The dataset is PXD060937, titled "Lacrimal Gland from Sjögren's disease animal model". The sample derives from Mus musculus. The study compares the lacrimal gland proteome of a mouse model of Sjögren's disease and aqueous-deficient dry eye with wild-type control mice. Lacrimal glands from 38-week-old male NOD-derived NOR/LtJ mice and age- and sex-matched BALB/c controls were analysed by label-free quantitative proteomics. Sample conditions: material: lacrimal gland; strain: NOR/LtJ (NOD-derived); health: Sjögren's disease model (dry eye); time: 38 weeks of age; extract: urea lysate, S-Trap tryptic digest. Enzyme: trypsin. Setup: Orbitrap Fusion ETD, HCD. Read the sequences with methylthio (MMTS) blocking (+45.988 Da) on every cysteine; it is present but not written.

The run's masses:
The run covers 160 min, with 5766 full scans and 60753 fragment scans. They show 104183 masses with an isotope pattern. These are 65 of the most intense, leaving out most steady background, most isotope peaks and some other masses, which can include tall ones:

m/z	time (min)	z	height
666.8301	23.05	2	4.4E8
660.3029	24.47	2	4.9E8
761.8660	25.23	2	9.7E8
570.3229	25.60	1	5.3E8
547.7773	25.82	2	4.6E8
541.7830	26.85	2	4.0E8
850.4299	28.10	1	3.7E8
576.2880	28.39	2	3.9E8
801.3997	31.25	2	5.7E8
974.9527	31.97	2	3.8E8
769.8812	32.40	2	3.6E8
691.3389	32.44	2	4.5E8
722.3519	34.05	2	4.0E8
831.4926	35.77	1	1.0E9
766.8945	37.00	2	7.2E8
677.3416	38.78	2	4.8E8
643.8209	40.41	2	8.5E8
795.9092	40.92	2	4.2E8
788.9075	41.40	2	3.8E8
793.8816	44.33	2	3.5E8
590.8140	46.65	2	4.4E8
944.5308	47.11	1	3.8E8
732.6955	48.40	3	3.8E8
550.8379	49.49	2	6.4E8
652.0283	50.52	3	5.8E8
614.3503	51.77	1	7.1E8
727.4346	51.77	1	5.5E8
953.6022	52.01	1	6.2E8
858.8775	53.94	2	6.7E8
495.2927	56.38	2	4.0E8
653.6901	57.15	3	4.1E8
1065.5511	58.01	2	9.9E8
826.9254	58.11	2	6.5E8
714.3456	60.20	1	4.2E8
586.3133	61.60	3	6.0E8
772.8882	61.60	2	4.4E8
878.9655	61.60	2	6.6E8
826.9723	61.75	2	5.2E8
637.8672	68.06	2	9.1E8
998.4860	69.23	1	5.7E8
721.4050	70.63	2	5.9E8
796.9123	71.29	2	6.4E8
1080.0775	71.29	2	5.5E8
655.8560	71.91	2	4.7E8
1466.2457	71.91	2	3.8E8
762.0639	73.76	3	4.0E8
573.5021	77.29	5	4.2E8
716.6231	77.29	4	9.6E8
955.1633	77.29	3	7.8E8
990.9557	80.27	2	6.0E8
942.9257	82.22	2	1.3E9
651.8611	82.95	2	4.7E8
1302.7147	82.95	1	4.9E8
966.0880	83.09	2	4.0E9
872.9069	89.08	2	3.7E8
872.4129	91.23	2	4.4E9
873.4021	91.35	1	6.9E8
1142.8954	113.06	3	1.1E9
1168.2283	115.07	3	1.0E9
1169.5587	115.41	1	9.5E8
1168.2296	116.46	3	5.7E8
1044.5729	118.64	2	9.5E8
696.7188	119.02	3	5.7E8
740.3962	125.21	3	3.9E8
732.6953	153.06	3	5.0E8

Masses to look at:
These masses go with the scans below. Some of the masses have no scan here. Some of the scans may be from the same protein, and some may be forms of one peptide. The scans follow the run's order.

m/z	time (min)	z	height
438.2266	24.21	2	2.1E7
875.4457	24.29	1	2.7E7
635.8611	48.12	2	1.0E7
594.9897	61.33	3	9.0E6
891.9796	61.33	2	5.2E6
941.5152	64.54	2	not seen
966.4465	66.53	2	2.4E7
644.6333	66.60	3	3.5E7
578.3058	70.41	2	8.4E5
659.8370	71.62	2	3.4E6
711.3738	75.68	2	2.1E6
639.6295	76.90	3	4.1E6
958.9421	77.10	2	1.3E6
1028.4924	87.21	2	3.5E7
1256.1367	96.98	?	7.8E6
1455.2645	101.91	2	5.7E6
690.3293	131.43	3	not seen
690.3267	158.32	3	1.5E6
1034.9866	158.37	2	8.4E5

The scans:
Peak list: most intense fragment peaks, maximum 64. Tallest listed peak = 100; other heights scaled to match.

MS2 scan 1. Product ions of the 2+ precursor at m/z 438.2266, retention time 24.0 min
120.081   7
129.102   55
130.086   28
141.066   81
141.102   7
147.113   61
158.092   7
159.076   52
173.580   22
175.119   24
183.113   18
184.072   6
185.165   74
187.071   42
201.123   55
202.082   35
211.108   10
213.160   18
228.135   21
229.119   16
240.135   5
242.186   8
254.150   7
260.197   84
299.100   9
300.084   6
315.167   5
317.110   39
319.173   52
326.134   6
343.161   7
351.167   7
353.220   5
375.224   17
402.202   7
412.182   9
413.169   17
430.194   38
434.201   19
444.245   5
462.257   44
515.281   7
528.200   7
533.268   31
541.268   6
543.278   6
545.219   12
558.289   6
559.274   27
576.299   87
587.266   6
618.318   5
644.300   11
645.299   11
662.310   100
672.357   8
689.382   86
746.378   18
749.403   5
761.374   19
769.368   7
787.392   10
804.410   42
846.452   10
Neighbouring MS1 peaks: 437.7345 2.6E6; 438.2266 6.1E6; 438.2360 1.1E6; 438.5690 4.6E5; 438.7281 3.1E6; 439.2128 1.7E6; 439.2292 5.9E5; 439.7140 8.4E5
Annotation: 129.102 [y1-H2O] | 130.086 [y1-NH3] | 147.113 [y1] | 159.076 [a2] | 187.071 [b2] | 242.186 [y2-H2O] | 260.197 [y2] | 299.100 [int NSD-H2O] | 315.167 [int LNS] | 317.110 [int NSD] | 343.161 [int DLN] | 375.224 [y3] | 430.194 [int DLNS] | 444.245 [y4-H2O] | 462.257 [y4] | 558.289 [y5-H2O] | 559.274 [y5-NH3] | 576.299 [y5] | 672.357 [y6-NH3] | 689.382 [y6] | 804.410 [y7]
Sequences that fit:
#1 ADLNSDIK 99%
Likely interfering peptide: LVEVDSGR, charge 2, m/z 437.73; its peaks: 175.119 [y1] | 213.160 [b2] | 319.173 [y3] | 434.201 [y4] | 533.268 [y5] | 662.310 [y6] | 761.374 [y7]

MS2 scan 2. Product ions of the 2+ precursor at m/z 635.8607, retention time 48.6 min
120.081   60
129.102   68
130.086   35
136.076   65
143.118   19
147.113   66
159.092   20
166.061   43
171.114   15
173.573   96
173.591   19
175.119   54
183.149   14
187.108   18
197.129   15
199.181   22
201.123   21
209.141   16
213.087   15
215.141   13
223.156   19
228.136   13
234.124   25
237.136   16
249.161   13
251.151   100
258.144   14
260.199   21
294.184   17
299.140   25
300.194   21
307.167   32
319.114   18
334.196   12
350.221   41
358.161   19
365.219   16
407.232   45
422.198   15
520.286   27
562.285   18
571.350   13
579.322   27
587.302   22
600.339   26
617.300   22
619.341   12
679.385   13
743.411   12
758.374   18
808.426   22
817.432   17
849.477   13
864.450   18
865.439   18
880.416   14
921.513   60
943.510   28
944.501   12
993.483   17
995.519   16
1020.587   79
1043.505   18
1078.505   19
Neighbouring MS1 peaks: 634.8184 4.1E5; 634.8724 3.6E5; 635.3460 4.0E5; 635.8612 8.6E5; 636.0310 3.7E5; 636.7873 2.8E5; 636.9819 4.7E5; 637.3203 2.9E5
Annotation: 120.081 [imm(F)] | 129.102 [y1-H2O] | 130.086 [y1-NH3] | 147.113 [y1] | 223.156 [a2] | 251.151 [b2] | 294.184 [y2] | 350.221 [b3] | 365.219 [y3] | 579.322 [y10++] | 679.385 [y6] | 808.426 [y7] | 921.513 [y8] | 1020.587 [y9]
Sequences that fit:
#1 IHVLENSLAFK 99%

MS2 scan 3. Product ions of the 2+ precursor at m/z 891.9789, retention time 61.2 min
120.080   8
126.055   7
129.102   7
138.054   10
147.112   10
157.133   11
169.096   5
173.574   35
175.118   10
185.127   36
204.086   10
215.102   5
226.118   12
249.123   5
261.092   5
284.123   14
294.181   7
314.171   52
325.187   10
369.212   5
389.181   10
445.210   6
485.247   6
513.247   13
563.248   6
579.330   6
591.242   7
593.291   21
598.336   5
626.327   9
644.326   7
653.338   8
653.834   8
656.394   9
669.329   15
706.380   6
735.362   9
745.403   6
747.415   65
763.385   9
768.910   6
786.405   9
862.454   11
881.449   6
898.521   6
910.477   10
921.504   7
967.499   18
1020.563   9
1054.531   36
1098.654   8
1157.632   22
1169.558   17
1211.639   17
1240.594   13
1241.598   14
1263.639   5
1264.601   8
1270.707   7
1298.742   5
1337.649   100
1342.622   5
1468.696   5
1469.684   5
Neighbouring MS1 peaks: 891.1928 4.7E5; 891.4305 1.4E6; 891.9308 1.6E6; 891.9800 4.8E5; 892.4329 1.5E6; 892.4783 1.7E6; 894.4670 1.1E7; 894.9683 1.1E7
Relative to scan 2, the neutral mass is about 512.24 Da heavier. Shared peaks include scan 2's y1, y2, y8 and y10++. Moved by the same mass: that scan's b2 to 763.385 (b6 here), b3 to 862.454 (b7 here).
Annotation: 120.080 [imm(F)] | 129.102 [y1-H2O] | 147.112 [y1] | 294.181 [y2] | 485.247 [a4] | 513.247 [b4] | 579.330 [y10++] | 598.336 [a5] | 626.327 [b5] | 644.326 [b11-H2O++] | 653.338 [b11++] | 653.834 [b11++ isotope] | 745.403 [b13++] | 763.385 [b6] | 768.910 [y13++] | 862.454 [b7] | 921.504 [y8] | 1020.563 [y9] | 1157.632 [y10] | 1270.707 [y11]
Sequences that fit:
#1 FVEHIHVLENSLAFK 99%

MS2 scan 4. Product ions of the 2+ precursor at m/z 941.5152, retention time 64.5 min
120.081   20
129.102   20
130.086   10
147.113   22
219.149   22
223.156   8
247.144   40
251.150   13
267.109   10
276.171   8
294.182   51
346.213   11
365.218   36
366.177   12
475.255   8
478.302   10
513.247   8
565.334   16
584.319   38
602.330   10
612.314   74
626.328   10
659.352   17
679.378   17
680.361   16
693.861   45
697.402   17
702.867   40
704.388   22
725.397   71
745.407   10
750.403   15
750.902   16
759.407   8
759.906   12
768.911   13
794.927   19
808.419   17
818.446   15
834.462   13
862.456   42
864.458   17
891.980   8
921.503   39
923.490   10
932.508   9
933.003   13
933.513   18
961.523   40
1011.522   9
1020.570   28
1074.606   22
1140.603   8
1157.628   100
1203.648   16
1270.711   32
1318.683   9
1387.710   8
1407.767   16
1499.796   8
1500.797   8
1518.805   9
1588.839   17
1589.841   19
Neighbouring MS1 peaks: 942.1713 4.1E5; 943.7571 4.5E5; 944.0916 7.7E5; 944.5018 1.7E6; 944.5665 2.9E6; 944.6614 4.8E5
Relative to scan 3, the neutral mass is about 99.07 Da heavier. The peaks in common include scan 3's y1, y2, y8, y9, y10, y11 and y13++. Shifted by that mass, divided by the ion's charge: that scan's b4 to 612.314 (b5 here), b5 to 725.397 (b6 here), b6 to 862.456 (b7 here), b7 to 961.523 (b8 here), b11++ to 702.867 (b12++ here).
Annotation: 120.081 [imm(F)] | 129.102 [y1-H2O] | 130.086 [y1-NH3] | 147.113 [y1] | 219.149 [a2] | 223.156 [int HI-CO] | 247.144 [b2] | 251.150 [int HI] | 267.109 [int EH] | 276.171 [y2-H2O] | 294.182 [y2] | 346.213 [b3] | 365.218 [y3] | 366.177 [int VEH] | 475.255 [b4] | 478.302 [y4] | 513.247 [int FVEH] | 565.334 [y5] | 584.319 [a5] | 602.330 [b10++] | 612.314 [b5] | 659.352 [b11++] | 679.378 [y6] | 693.861 [b12-H2O++] | 697.402 [a6] | 702.867 [b12++] | 704.388 [y12++] | 725.397 [b6] | 750.403 [b13-H2O++] | 750.902 [b13-NH3++] | 759.407 [b13++] | 759.906 [y13-H2O++] | 768.911 [y13++] | 794.927 [b14++] | 808.419 [y7] | 818.446 [y14++] | 834.462 [a7] | 862.456 [b7] | 891.980 [y15++] | 921.503 [y8] | 932.508 [parent-H2O++] | 933.003 [parent-NH3++] | 933.513 [parent-NH3++ isotope] | 961.523 [b8] | 1020.570 [y9] | 1074.606 [b9] | 1140.603 [y10-NH3] | 1157.628 [y10] | 1203.648 [b10] | 1270.711 [y11] | 1387.710 [b12-NH3] | 1407.767 [y12] | 1499.796 [b13-H2O] | 1500.797 [b13-NH3] | 1518.805 [y13-H2O] | 1588.839 [b14] | 1589.841 [b14 isotope]
Sequences that fit:
#1 VFVEHIHVLENSLAFK 99%

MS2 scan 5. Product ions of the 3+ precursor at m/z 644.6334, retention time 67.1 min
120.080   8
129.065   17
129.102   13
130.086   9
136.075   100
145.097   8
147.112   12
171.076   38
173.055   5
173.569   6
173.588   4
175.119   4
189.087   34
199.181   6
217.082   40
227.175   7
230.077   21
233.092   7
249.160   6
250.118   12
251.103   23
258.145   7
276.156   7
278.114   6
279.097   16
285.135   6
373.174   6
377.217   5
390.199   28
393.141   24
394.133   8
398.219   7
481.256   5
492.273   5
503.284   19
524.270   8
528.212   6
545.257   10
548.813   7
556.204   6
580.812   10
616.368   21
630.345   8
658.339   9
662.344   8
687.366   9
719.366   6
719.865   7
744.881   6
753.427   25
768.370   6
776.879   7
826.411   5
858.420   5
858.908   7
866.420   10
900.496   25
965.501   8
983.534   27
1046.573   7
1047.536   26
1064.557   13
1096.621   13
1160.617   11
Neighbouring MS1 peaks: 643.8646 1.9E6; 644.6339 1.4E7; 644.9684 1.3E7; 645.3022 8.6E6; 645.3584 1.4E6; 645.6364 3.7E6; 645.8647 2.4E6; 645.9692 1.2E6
Annotation: 120.080 [imm(F)] | 129.102 [y1-H2O] | 130.086 [y1-NH3] | 136.075 [imm(Y)] | 147.112 [y1] | 189.087 [a2] | 199.181 [int LI-CO] | 217.082 [b2] | 227.175 [int LI] | 230.077 [int DN] | 250.118 [int NY-CO] | 251.103 [int DY-CO] | 258.145 [y2-H2O] | 276.156 [y2] | 278.114 [int NY] | 279.097 [int DY] | 285.135 [int FH] | 373.174 [y3-NH3] | 377.217 [y6++] | 390.199 [y3] | 393.141 [int YDN] | 398.219 [int FHL] | 492.273 [y8-CH4SO++] | 503.284 [y4] | 524.270 [y8++] | 545.257 [int IM[+15.9949]FH] | 548.813 [y9-CH4SO++] | 556.204 [int YDNY] | 580.812 [y9++] | 616.368 [y5] | 630.345 [y10-CH4SO++] | 662.344 [y10++] | 687.366 [y11-CH4SO++] | 719.366 [y11++] | 719.865 [y11++ isotope] | 744.881 [y12-CH4SO++] | 753.427 [y6] | 768.370 [y12-NH3++] | 776.879 [y12++] | 900.496 [y7] | 983.534 [y8-CH4SO] | 1047.536 [y8] | 1096.621 [y9-CH4SO] | 1160.617 [y9]
Sequences that fit:
#1 TDYDNYIM[+15.9949]FHLINEK 99%

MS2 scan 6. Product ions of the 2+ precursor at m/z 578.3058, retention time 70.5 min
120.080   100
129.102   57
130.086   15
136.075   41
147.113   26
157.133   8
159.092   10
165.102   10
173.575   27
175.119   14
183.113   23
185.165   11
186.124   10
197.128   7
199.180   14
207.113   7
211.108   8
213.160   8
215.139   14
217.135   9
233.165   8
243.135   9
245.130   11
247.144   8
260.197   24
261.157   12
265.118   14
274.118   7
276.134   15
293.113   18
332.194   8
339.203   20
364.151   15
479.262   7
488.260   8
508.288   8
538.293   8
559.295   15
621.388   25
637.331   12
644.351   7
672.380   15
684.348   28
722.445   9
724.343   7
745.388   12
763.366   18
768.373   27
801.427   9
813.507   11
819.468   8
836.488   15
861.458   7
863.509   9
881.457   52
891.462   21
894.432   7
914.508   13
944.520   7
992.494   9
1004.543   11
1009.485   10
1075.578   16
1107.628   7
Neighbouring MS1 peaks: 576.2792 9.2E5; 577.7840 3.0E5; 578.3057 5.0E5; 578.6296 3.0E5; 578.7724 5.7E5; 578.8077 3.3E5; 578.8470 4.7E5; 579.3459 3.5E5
Annotation: 120.080 [imm(F)] | 129.102 [y1-H2O] | 130.086 [y1-NH3] | 147.113 [y1] | 260.197 [y2] | 722.445 [y6] | 819.468 [y7-NH3] | 836.488 [y7]
Sequences that fit:
#1 DGFNTFTILK 90%

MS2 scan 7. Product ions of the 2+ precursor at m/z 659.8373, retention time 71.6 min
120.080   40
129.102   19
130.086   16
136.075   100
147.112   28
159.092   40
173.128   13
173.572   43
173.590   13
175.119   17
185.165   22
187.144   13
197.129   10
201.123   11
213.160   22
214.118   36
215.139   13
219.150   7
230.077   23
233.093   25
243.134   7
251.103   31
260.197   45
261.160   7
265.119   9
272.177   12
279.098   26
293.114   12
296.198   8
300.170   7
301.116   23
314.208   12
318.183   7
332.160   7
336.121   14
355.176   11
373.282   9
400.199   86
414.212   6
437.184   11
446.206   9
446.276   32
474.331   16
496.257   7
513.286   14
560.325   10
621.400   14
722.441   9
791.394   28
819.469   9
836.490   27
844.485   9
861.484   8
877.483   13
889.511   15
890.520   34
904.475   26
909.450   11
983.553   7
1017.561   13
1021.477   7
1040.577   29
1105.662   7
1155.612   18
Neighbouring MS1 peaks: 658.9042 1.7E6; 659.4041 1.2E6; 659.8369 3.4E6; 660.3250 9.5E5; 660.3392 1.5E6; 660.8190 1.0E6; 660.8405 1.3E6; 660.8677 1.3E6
Against scan 6, the neutral mass is about 163.06 Da heavier. The peaks in common include scan 6's y1, y2, y6 and y7.
Annotation: 120.080 [imm(F)] | 129.102 [y1-H2O] | 130.086 [y1-NH3] | 136.075 [imm(Y)] | 147.112 [y1] | 251.103 [a2] | 260.197 [y2] | 279.098 [b2] | 336.121 [b3] | 373.282 [y3] | 474.331 [y4] | 621.400 [y5] | 722.441 [y6] | 819.469 [y7-NH3] | 836.490 [y7] | 983.553 [y8] | 1040.577 [y9] | 1155.612 [y10]
Sequences that fit:
#1 YDGFNTFTILK 99%

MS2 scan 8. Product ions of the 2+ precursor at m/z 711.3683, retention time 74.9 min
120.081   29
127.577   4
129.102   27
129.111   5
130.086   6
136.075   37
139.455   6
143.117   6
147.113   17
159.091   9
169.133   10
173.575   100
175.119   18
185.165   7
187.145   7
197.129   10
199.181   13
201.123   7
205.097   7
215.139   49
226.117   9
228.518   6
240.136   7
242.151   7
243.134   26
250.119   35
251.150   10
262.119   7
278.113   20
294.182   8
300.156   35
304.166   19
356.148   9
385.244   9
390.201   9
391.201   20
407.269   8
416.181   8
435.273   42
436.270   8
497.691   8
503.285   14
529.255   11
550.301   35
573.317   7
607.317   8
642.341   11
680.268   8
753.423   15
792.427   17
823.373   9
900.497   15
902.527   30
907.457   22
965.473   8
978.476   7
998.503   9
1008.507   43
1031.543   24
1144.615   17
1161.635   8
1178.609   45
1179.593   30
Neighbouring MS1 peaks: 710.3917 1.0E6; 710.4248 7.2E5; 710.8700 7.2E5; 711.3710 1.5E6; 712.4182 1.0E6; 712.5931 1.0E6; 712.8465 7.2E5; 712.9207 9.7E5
Compared with scan 5, this peptide measures about 510.16 Da lighter. Shared peaks include that scan's y1, y3, y4, y6 and y7.
Annotation: 120.081 [imm(F)] | 129.102 [y1-H2O] | 130.086 [y1-NH3] | 136.075 [imm(Y)] | 147.113 [y1] | 250.119 [a2] | 278.113 [b2] | 390.201 [y3] | 391.201 [b3] | 503.285 [y4] | 753.423 [y6] | 900.497 [y7] | 1031.543 [y8] | 1144.615 [y9]
Sequences that fit:
#1 NYIMFHLINEK 99%

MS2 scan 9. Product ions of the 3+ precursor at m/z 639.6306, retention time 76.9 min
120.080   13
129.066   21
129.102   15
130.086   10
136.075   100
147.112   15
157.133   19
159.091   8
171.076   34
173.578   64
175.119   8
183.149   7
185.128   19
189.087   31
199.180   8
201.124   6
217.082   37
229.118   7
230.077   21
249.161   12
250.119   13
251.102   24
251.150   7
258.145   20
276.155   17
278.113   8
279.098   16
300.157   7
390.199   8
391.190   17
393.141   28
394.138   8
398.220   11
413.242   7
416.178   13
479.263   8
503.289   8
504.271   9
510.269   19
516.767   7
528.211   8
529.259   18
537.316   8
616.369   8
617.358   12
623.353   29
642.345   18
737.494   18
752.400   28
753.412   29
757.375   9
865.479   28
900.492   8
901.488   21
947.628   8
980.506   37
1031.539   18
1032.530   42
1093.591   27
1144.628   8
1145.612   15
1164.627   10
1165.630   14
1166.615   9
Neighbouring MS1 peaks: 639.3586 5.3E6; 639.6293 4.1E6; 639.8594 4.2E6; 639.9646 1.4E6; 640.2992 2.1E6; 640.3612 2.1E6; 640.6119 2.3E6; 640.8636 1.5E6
Against scan 5, the neutral mass is about 15.01 Da lighter. Recurring here: that scan's b2, y1 and y2. Shifted by that mass, divided by the ion's charge: scan 5's y8 to 1032.530, y8++ to 516.767, y9 to 1145.612.
Annotation: 120.080 [imm(F)] | 129.102 [y1-H2O] | 130.086 [y1-NH3] | 136.075 [imm(Y)] | 147.112 [y1] | 189.087 [a2] | 217.082 [b2] | 258.145 [y2-H2O] | 276.155 [y2] | 391.190 [y3] | 393.141 [int YDN] | 398.220 [int FHL] | 416.178 [int MFH] | 479.263 [int HLIN[+0.9840]] | 504.271 [y4] | 516.767 [y8++] | 617.358 [y5] | 901.488 [y7] | 1032.530 [y8] | 1145.612 [y9]
Sequences that fit:
#1 TDYDNYIMFHLIN[+0.9840]EK 95%

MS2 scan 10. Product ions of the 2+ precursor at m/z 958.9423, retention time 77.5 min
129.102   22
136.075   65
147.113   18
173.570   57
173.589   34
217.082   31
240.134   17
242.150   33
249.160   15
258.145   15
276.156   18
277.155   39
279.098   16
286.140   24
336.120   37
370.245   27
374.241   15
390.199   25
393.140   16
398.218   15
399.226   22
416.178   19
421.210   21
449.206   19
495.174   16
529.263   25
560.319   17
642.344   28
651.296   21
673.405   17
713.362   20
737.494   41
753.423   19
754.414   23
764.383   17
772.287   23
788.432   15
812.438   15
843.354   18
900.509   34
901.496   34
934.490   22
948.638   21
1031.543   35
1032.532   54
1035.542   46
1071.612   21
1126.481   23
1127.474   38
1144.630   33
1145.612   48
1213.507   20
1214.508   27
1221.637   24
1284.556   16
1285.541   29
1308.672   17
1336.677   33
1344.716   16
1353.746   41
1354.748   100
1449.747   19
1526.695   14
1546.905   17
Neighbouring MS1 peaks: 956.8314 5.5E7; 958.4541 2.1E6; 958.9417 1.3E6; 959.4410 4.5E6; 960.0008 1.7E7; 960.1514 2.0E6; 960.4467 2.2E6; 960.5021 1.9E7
Annotation: none
Sequences that fit: no peptide assigned

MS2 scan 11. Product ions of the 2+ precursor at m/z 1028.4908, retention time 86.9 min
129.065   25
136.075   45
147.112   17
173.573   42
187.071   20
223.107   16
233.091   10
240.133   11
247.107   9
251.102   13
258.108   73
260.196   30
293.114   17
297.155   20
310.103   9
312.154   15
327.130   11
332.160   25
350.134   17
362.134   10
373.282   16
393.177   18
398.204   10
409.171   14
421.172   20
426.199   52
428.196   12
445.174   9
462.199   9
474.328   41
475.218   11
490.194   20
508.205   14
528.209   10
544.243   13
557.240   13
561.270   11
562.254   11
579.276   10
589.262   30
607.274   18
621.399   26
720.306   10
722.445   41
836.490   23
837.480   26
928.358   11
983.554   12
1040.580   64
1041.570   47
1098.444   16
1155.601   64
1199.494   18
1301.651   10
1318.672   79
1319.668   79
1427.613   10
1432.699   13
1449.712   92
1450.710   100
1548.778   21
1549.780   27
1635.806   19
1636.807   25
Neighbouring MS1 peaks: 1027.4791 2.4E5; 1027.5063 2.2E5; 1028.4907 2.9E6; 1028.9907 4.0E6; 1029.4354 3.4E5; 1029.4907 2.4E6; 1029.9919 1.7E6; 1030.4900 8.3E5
Against scan 7, this peptide measures about 737.31 Da heavier. The peaks in common include scan 7's y3, y4, y5, y6, y7, y8, y9 and y10.
Annotation: 129.065 [b2] | 136.075 [imm(Y)] | 147.112 [y1] | 187.071 [int GE] | 223.107 [int YS-CO] | 233.091 [int YS-H2O] | 251.102 [int YS] | 258.108 [b3] | 260.196 [y2] | 293.114 [int EY] | 350.134 [int GEY] | 373.282 [y3] | 393.177 [a4] | 421.172 [b4] | 474.328 [y4] | 490.194 [b5-H2O] | 508.205 [b5] | 579.276 [a6] | 589.262 [b6-H2O] | 607.274 [b6] | 621.399 [y5] | 720.306 [b7-H2O] | 722.445 [y6] | 836.490 [y7] | 983.554 [y8] | 1040.580 [y9] | 1155.601 [y10] | 1301.651 [y11-NH3] | 1318.672 [y11] | 1319.668 [y11 isotope] | 1432.699 [y12-NH3] | 1449.712 [y12] | 1450.710 [y12 isotope] | 1548.778 [y13] | 1549.780 [y13 isotope] | 1635.806 [y14] | 1636.807 [y14 isotope]
Sequences that fit:
#1 AGEYSVMYDGFNTFTILK 99%

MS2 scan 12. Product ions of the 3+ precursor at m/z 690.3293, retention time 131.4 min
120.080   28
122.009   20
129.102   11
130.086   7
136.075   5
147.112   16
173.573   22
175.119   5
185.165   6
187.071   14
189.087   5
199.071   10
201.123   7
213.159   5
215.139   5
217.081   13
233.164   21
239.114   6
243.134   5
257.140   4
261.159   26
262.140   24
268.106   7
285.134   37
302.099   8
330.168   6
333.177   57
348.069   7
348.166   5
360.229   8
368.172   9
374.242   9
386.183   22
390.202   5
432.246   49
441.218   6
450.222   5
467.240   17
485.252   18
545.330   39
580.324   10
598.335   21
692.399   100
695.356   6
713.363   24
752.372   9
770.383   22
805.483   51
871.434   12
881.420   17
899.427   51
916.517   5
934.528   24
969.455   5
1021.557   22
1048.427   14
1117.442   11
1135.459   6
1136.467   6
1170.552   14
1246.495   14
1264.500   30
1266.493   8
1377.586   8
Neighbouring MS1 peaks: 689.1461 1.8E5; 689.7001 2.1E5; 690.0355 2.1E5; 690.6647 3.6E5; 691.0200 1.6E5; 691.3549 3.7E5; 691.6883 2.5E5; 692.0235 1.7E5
Annotation: 120.080 [imm(F)] | 129.102 [y1-H2O] | 130.086 [y1-NH3] | 147.112 [y1] | 185.165 [int VI-CO] | 187.071 [int GE] | 189.087 [int SE-CO] | 199.071 [int SE-H2O] | 201.123 [int TV] | 213.159 [int VI] | 215.139 [int EI-CO] | 217.081 [int SE] | 233.164 [int IF-CO] | 239.114 [int HT] | 243.134 [int EI] | 257.140 [a2] | 261.159 [int IF] | 262.140 [y2] | 285.134 [b2] | 302.099 [int DGE] | 330.168 [int SEI] | 333.177 [y3] | 360.229 [int FLV] | 368.172 [b3-H2O] | 374.242 [int IFL] | 386.183 [b3] | 390.202 [int EIF] | 432.246 [y4] | 450.222 [b8++] | 467.240 [b4-H2O] | 485.252 [b4] | 545.330 [y5] | 580.324 [b5-H2O] | 598.335 [b5] | 692.399 [y6] | 695.356 [b6-H2O] | 713.363 [b6] | 752.372 [b7-H2O] | 770.383 [b7] | 805.483 [y7] | 871.434 [a8] | 881.420 [b8-H2O] | 899.427 [b8] | 916.517 [y8-H2O] | 934.528 [y8] | 1021.557 [y9] | 1048.427 [b9] | 1117.442 [b10-H2O] | 1135.459 [b10] | 1136.467 [b10 isotope] | 1170.552 [y10] | 1246.495 [b11-H2O] | 1264.500 [b11] | 1377.586 [b12]
Sequences that fit:
#1 FHTVIDGECSEIFLVADK 98%

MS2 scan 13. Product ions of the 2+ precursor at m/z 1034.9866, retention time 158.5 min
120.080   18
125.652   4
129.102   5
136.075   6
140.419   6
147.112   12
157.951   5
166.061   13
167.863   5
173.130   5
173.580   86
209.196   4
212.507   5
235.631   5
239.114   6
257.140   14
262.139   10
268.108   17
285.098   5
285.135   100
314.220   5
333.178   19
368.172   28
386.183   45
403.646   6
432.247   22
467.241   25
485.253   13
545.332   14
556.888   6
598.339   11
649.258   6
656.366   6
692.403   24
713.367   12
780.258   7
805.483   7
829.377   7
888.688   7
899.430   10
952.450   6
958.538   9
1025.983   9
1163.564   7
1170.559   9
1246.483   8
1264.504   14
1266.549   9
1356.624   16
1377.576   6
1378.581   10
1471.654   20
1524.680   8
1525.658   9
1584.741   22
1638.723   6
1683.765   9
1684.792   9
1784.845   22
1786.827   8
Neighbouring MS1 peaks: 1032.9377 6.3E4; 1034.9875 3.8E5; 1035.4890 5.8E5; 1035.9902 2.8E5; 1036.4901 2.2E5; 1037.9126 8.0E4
The same neutral mass as scan 12, in a different charge state, but 27 min later. Shared peaks include that scan's y1, y2, y3, y4, y5, y6, y7 and y10.
Annotation: 120.080 [imm(F)] | 129.102 [y1-H2O] | 147.112 [y1] | 239.114 [int HT] | 257.140 [a2] | 262.139 [y2] | 285.135 [b2] | 333.178 [y3] | 368.172 [b3-H2O] | 386.183 [b3] | 432.247 [y4] | 467.241 [b4-H2O] | 485.253 [b4] | 545.332 [y5] | 598.339 [b5] | 692.403 [y6] | 713.367 [b6] | 805.483 [y7] | 899.430 [b8] | 952.450 [y17-H2O++] | 1025.983 [parent-H2O++] | 1170.559 [y10] | 1246.483 [b11-H2O] | 1264.504 [b11] | 1356.624 [y12] | 1377.576 [b12] | 1378.581 [b12 isotope] | 1471.654 [y13] | 1584.741 [y14] | 1784.845 [y16]
Sequences that fit:
#1 FHTVIDGECSEIFLVADK 99%

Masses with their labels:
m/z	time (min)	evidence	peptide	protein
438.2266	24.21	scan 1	ADLNSDIK	Mup4
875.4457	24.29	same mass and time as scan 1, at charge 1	ADLNSDIK	Mup4
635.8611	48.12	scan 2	IHVLENSLAFK	Mup4
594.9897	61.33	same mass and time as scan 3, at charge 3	FVEHIHVLENSLAFK	Mup4
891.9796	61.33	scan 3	FVEHIHVLENSLAFK	Mup4
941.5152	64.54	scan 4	VFVEHIHVLENSLAFK	Mup4
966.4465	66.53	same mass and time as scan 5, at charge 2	TDYDNYIM[+15.9949]FHLINEK	Mup4
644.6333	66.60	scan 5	TDYDNYIM[+15.9949]FHLINEK	Mup4
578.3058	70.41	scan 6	DGFNTFTILK	Mup4 (or a close relative)
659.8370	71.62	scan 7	YDGFNTFTILK	Mup4 (or a close relative)
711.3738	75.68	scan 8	NYIMFHLINEK	Mup4
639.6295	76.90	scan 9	TDYDNYIMFHLIN[+0.9840]EK	Mup4
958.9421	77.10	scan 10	unknown	-
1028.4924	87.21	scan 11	AGEYSVMYDGFNTFTILK	Mup4
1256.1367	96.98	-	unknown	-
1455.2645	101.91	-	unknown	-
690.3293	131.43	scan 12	FHTVIDGECSEIFLVADK	Mup4
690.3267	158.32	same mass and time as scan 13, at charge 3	FHTVIDGECSEIFLVADK	Mup4
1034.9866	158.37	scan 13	FHTVIDGECSEIFLVADK	Mup4

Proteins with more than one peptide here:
- Scans 1, 2, 3, 4, 5, 6, 7, 8, 9, 11, 12 and 13: 10 peptides of Major urinary protein 4 (Mup4, P11590). These scans cover residues 56-89, 93-125 and 140-147 of its 178 residues. 2 of the peptides could also come from a close relative.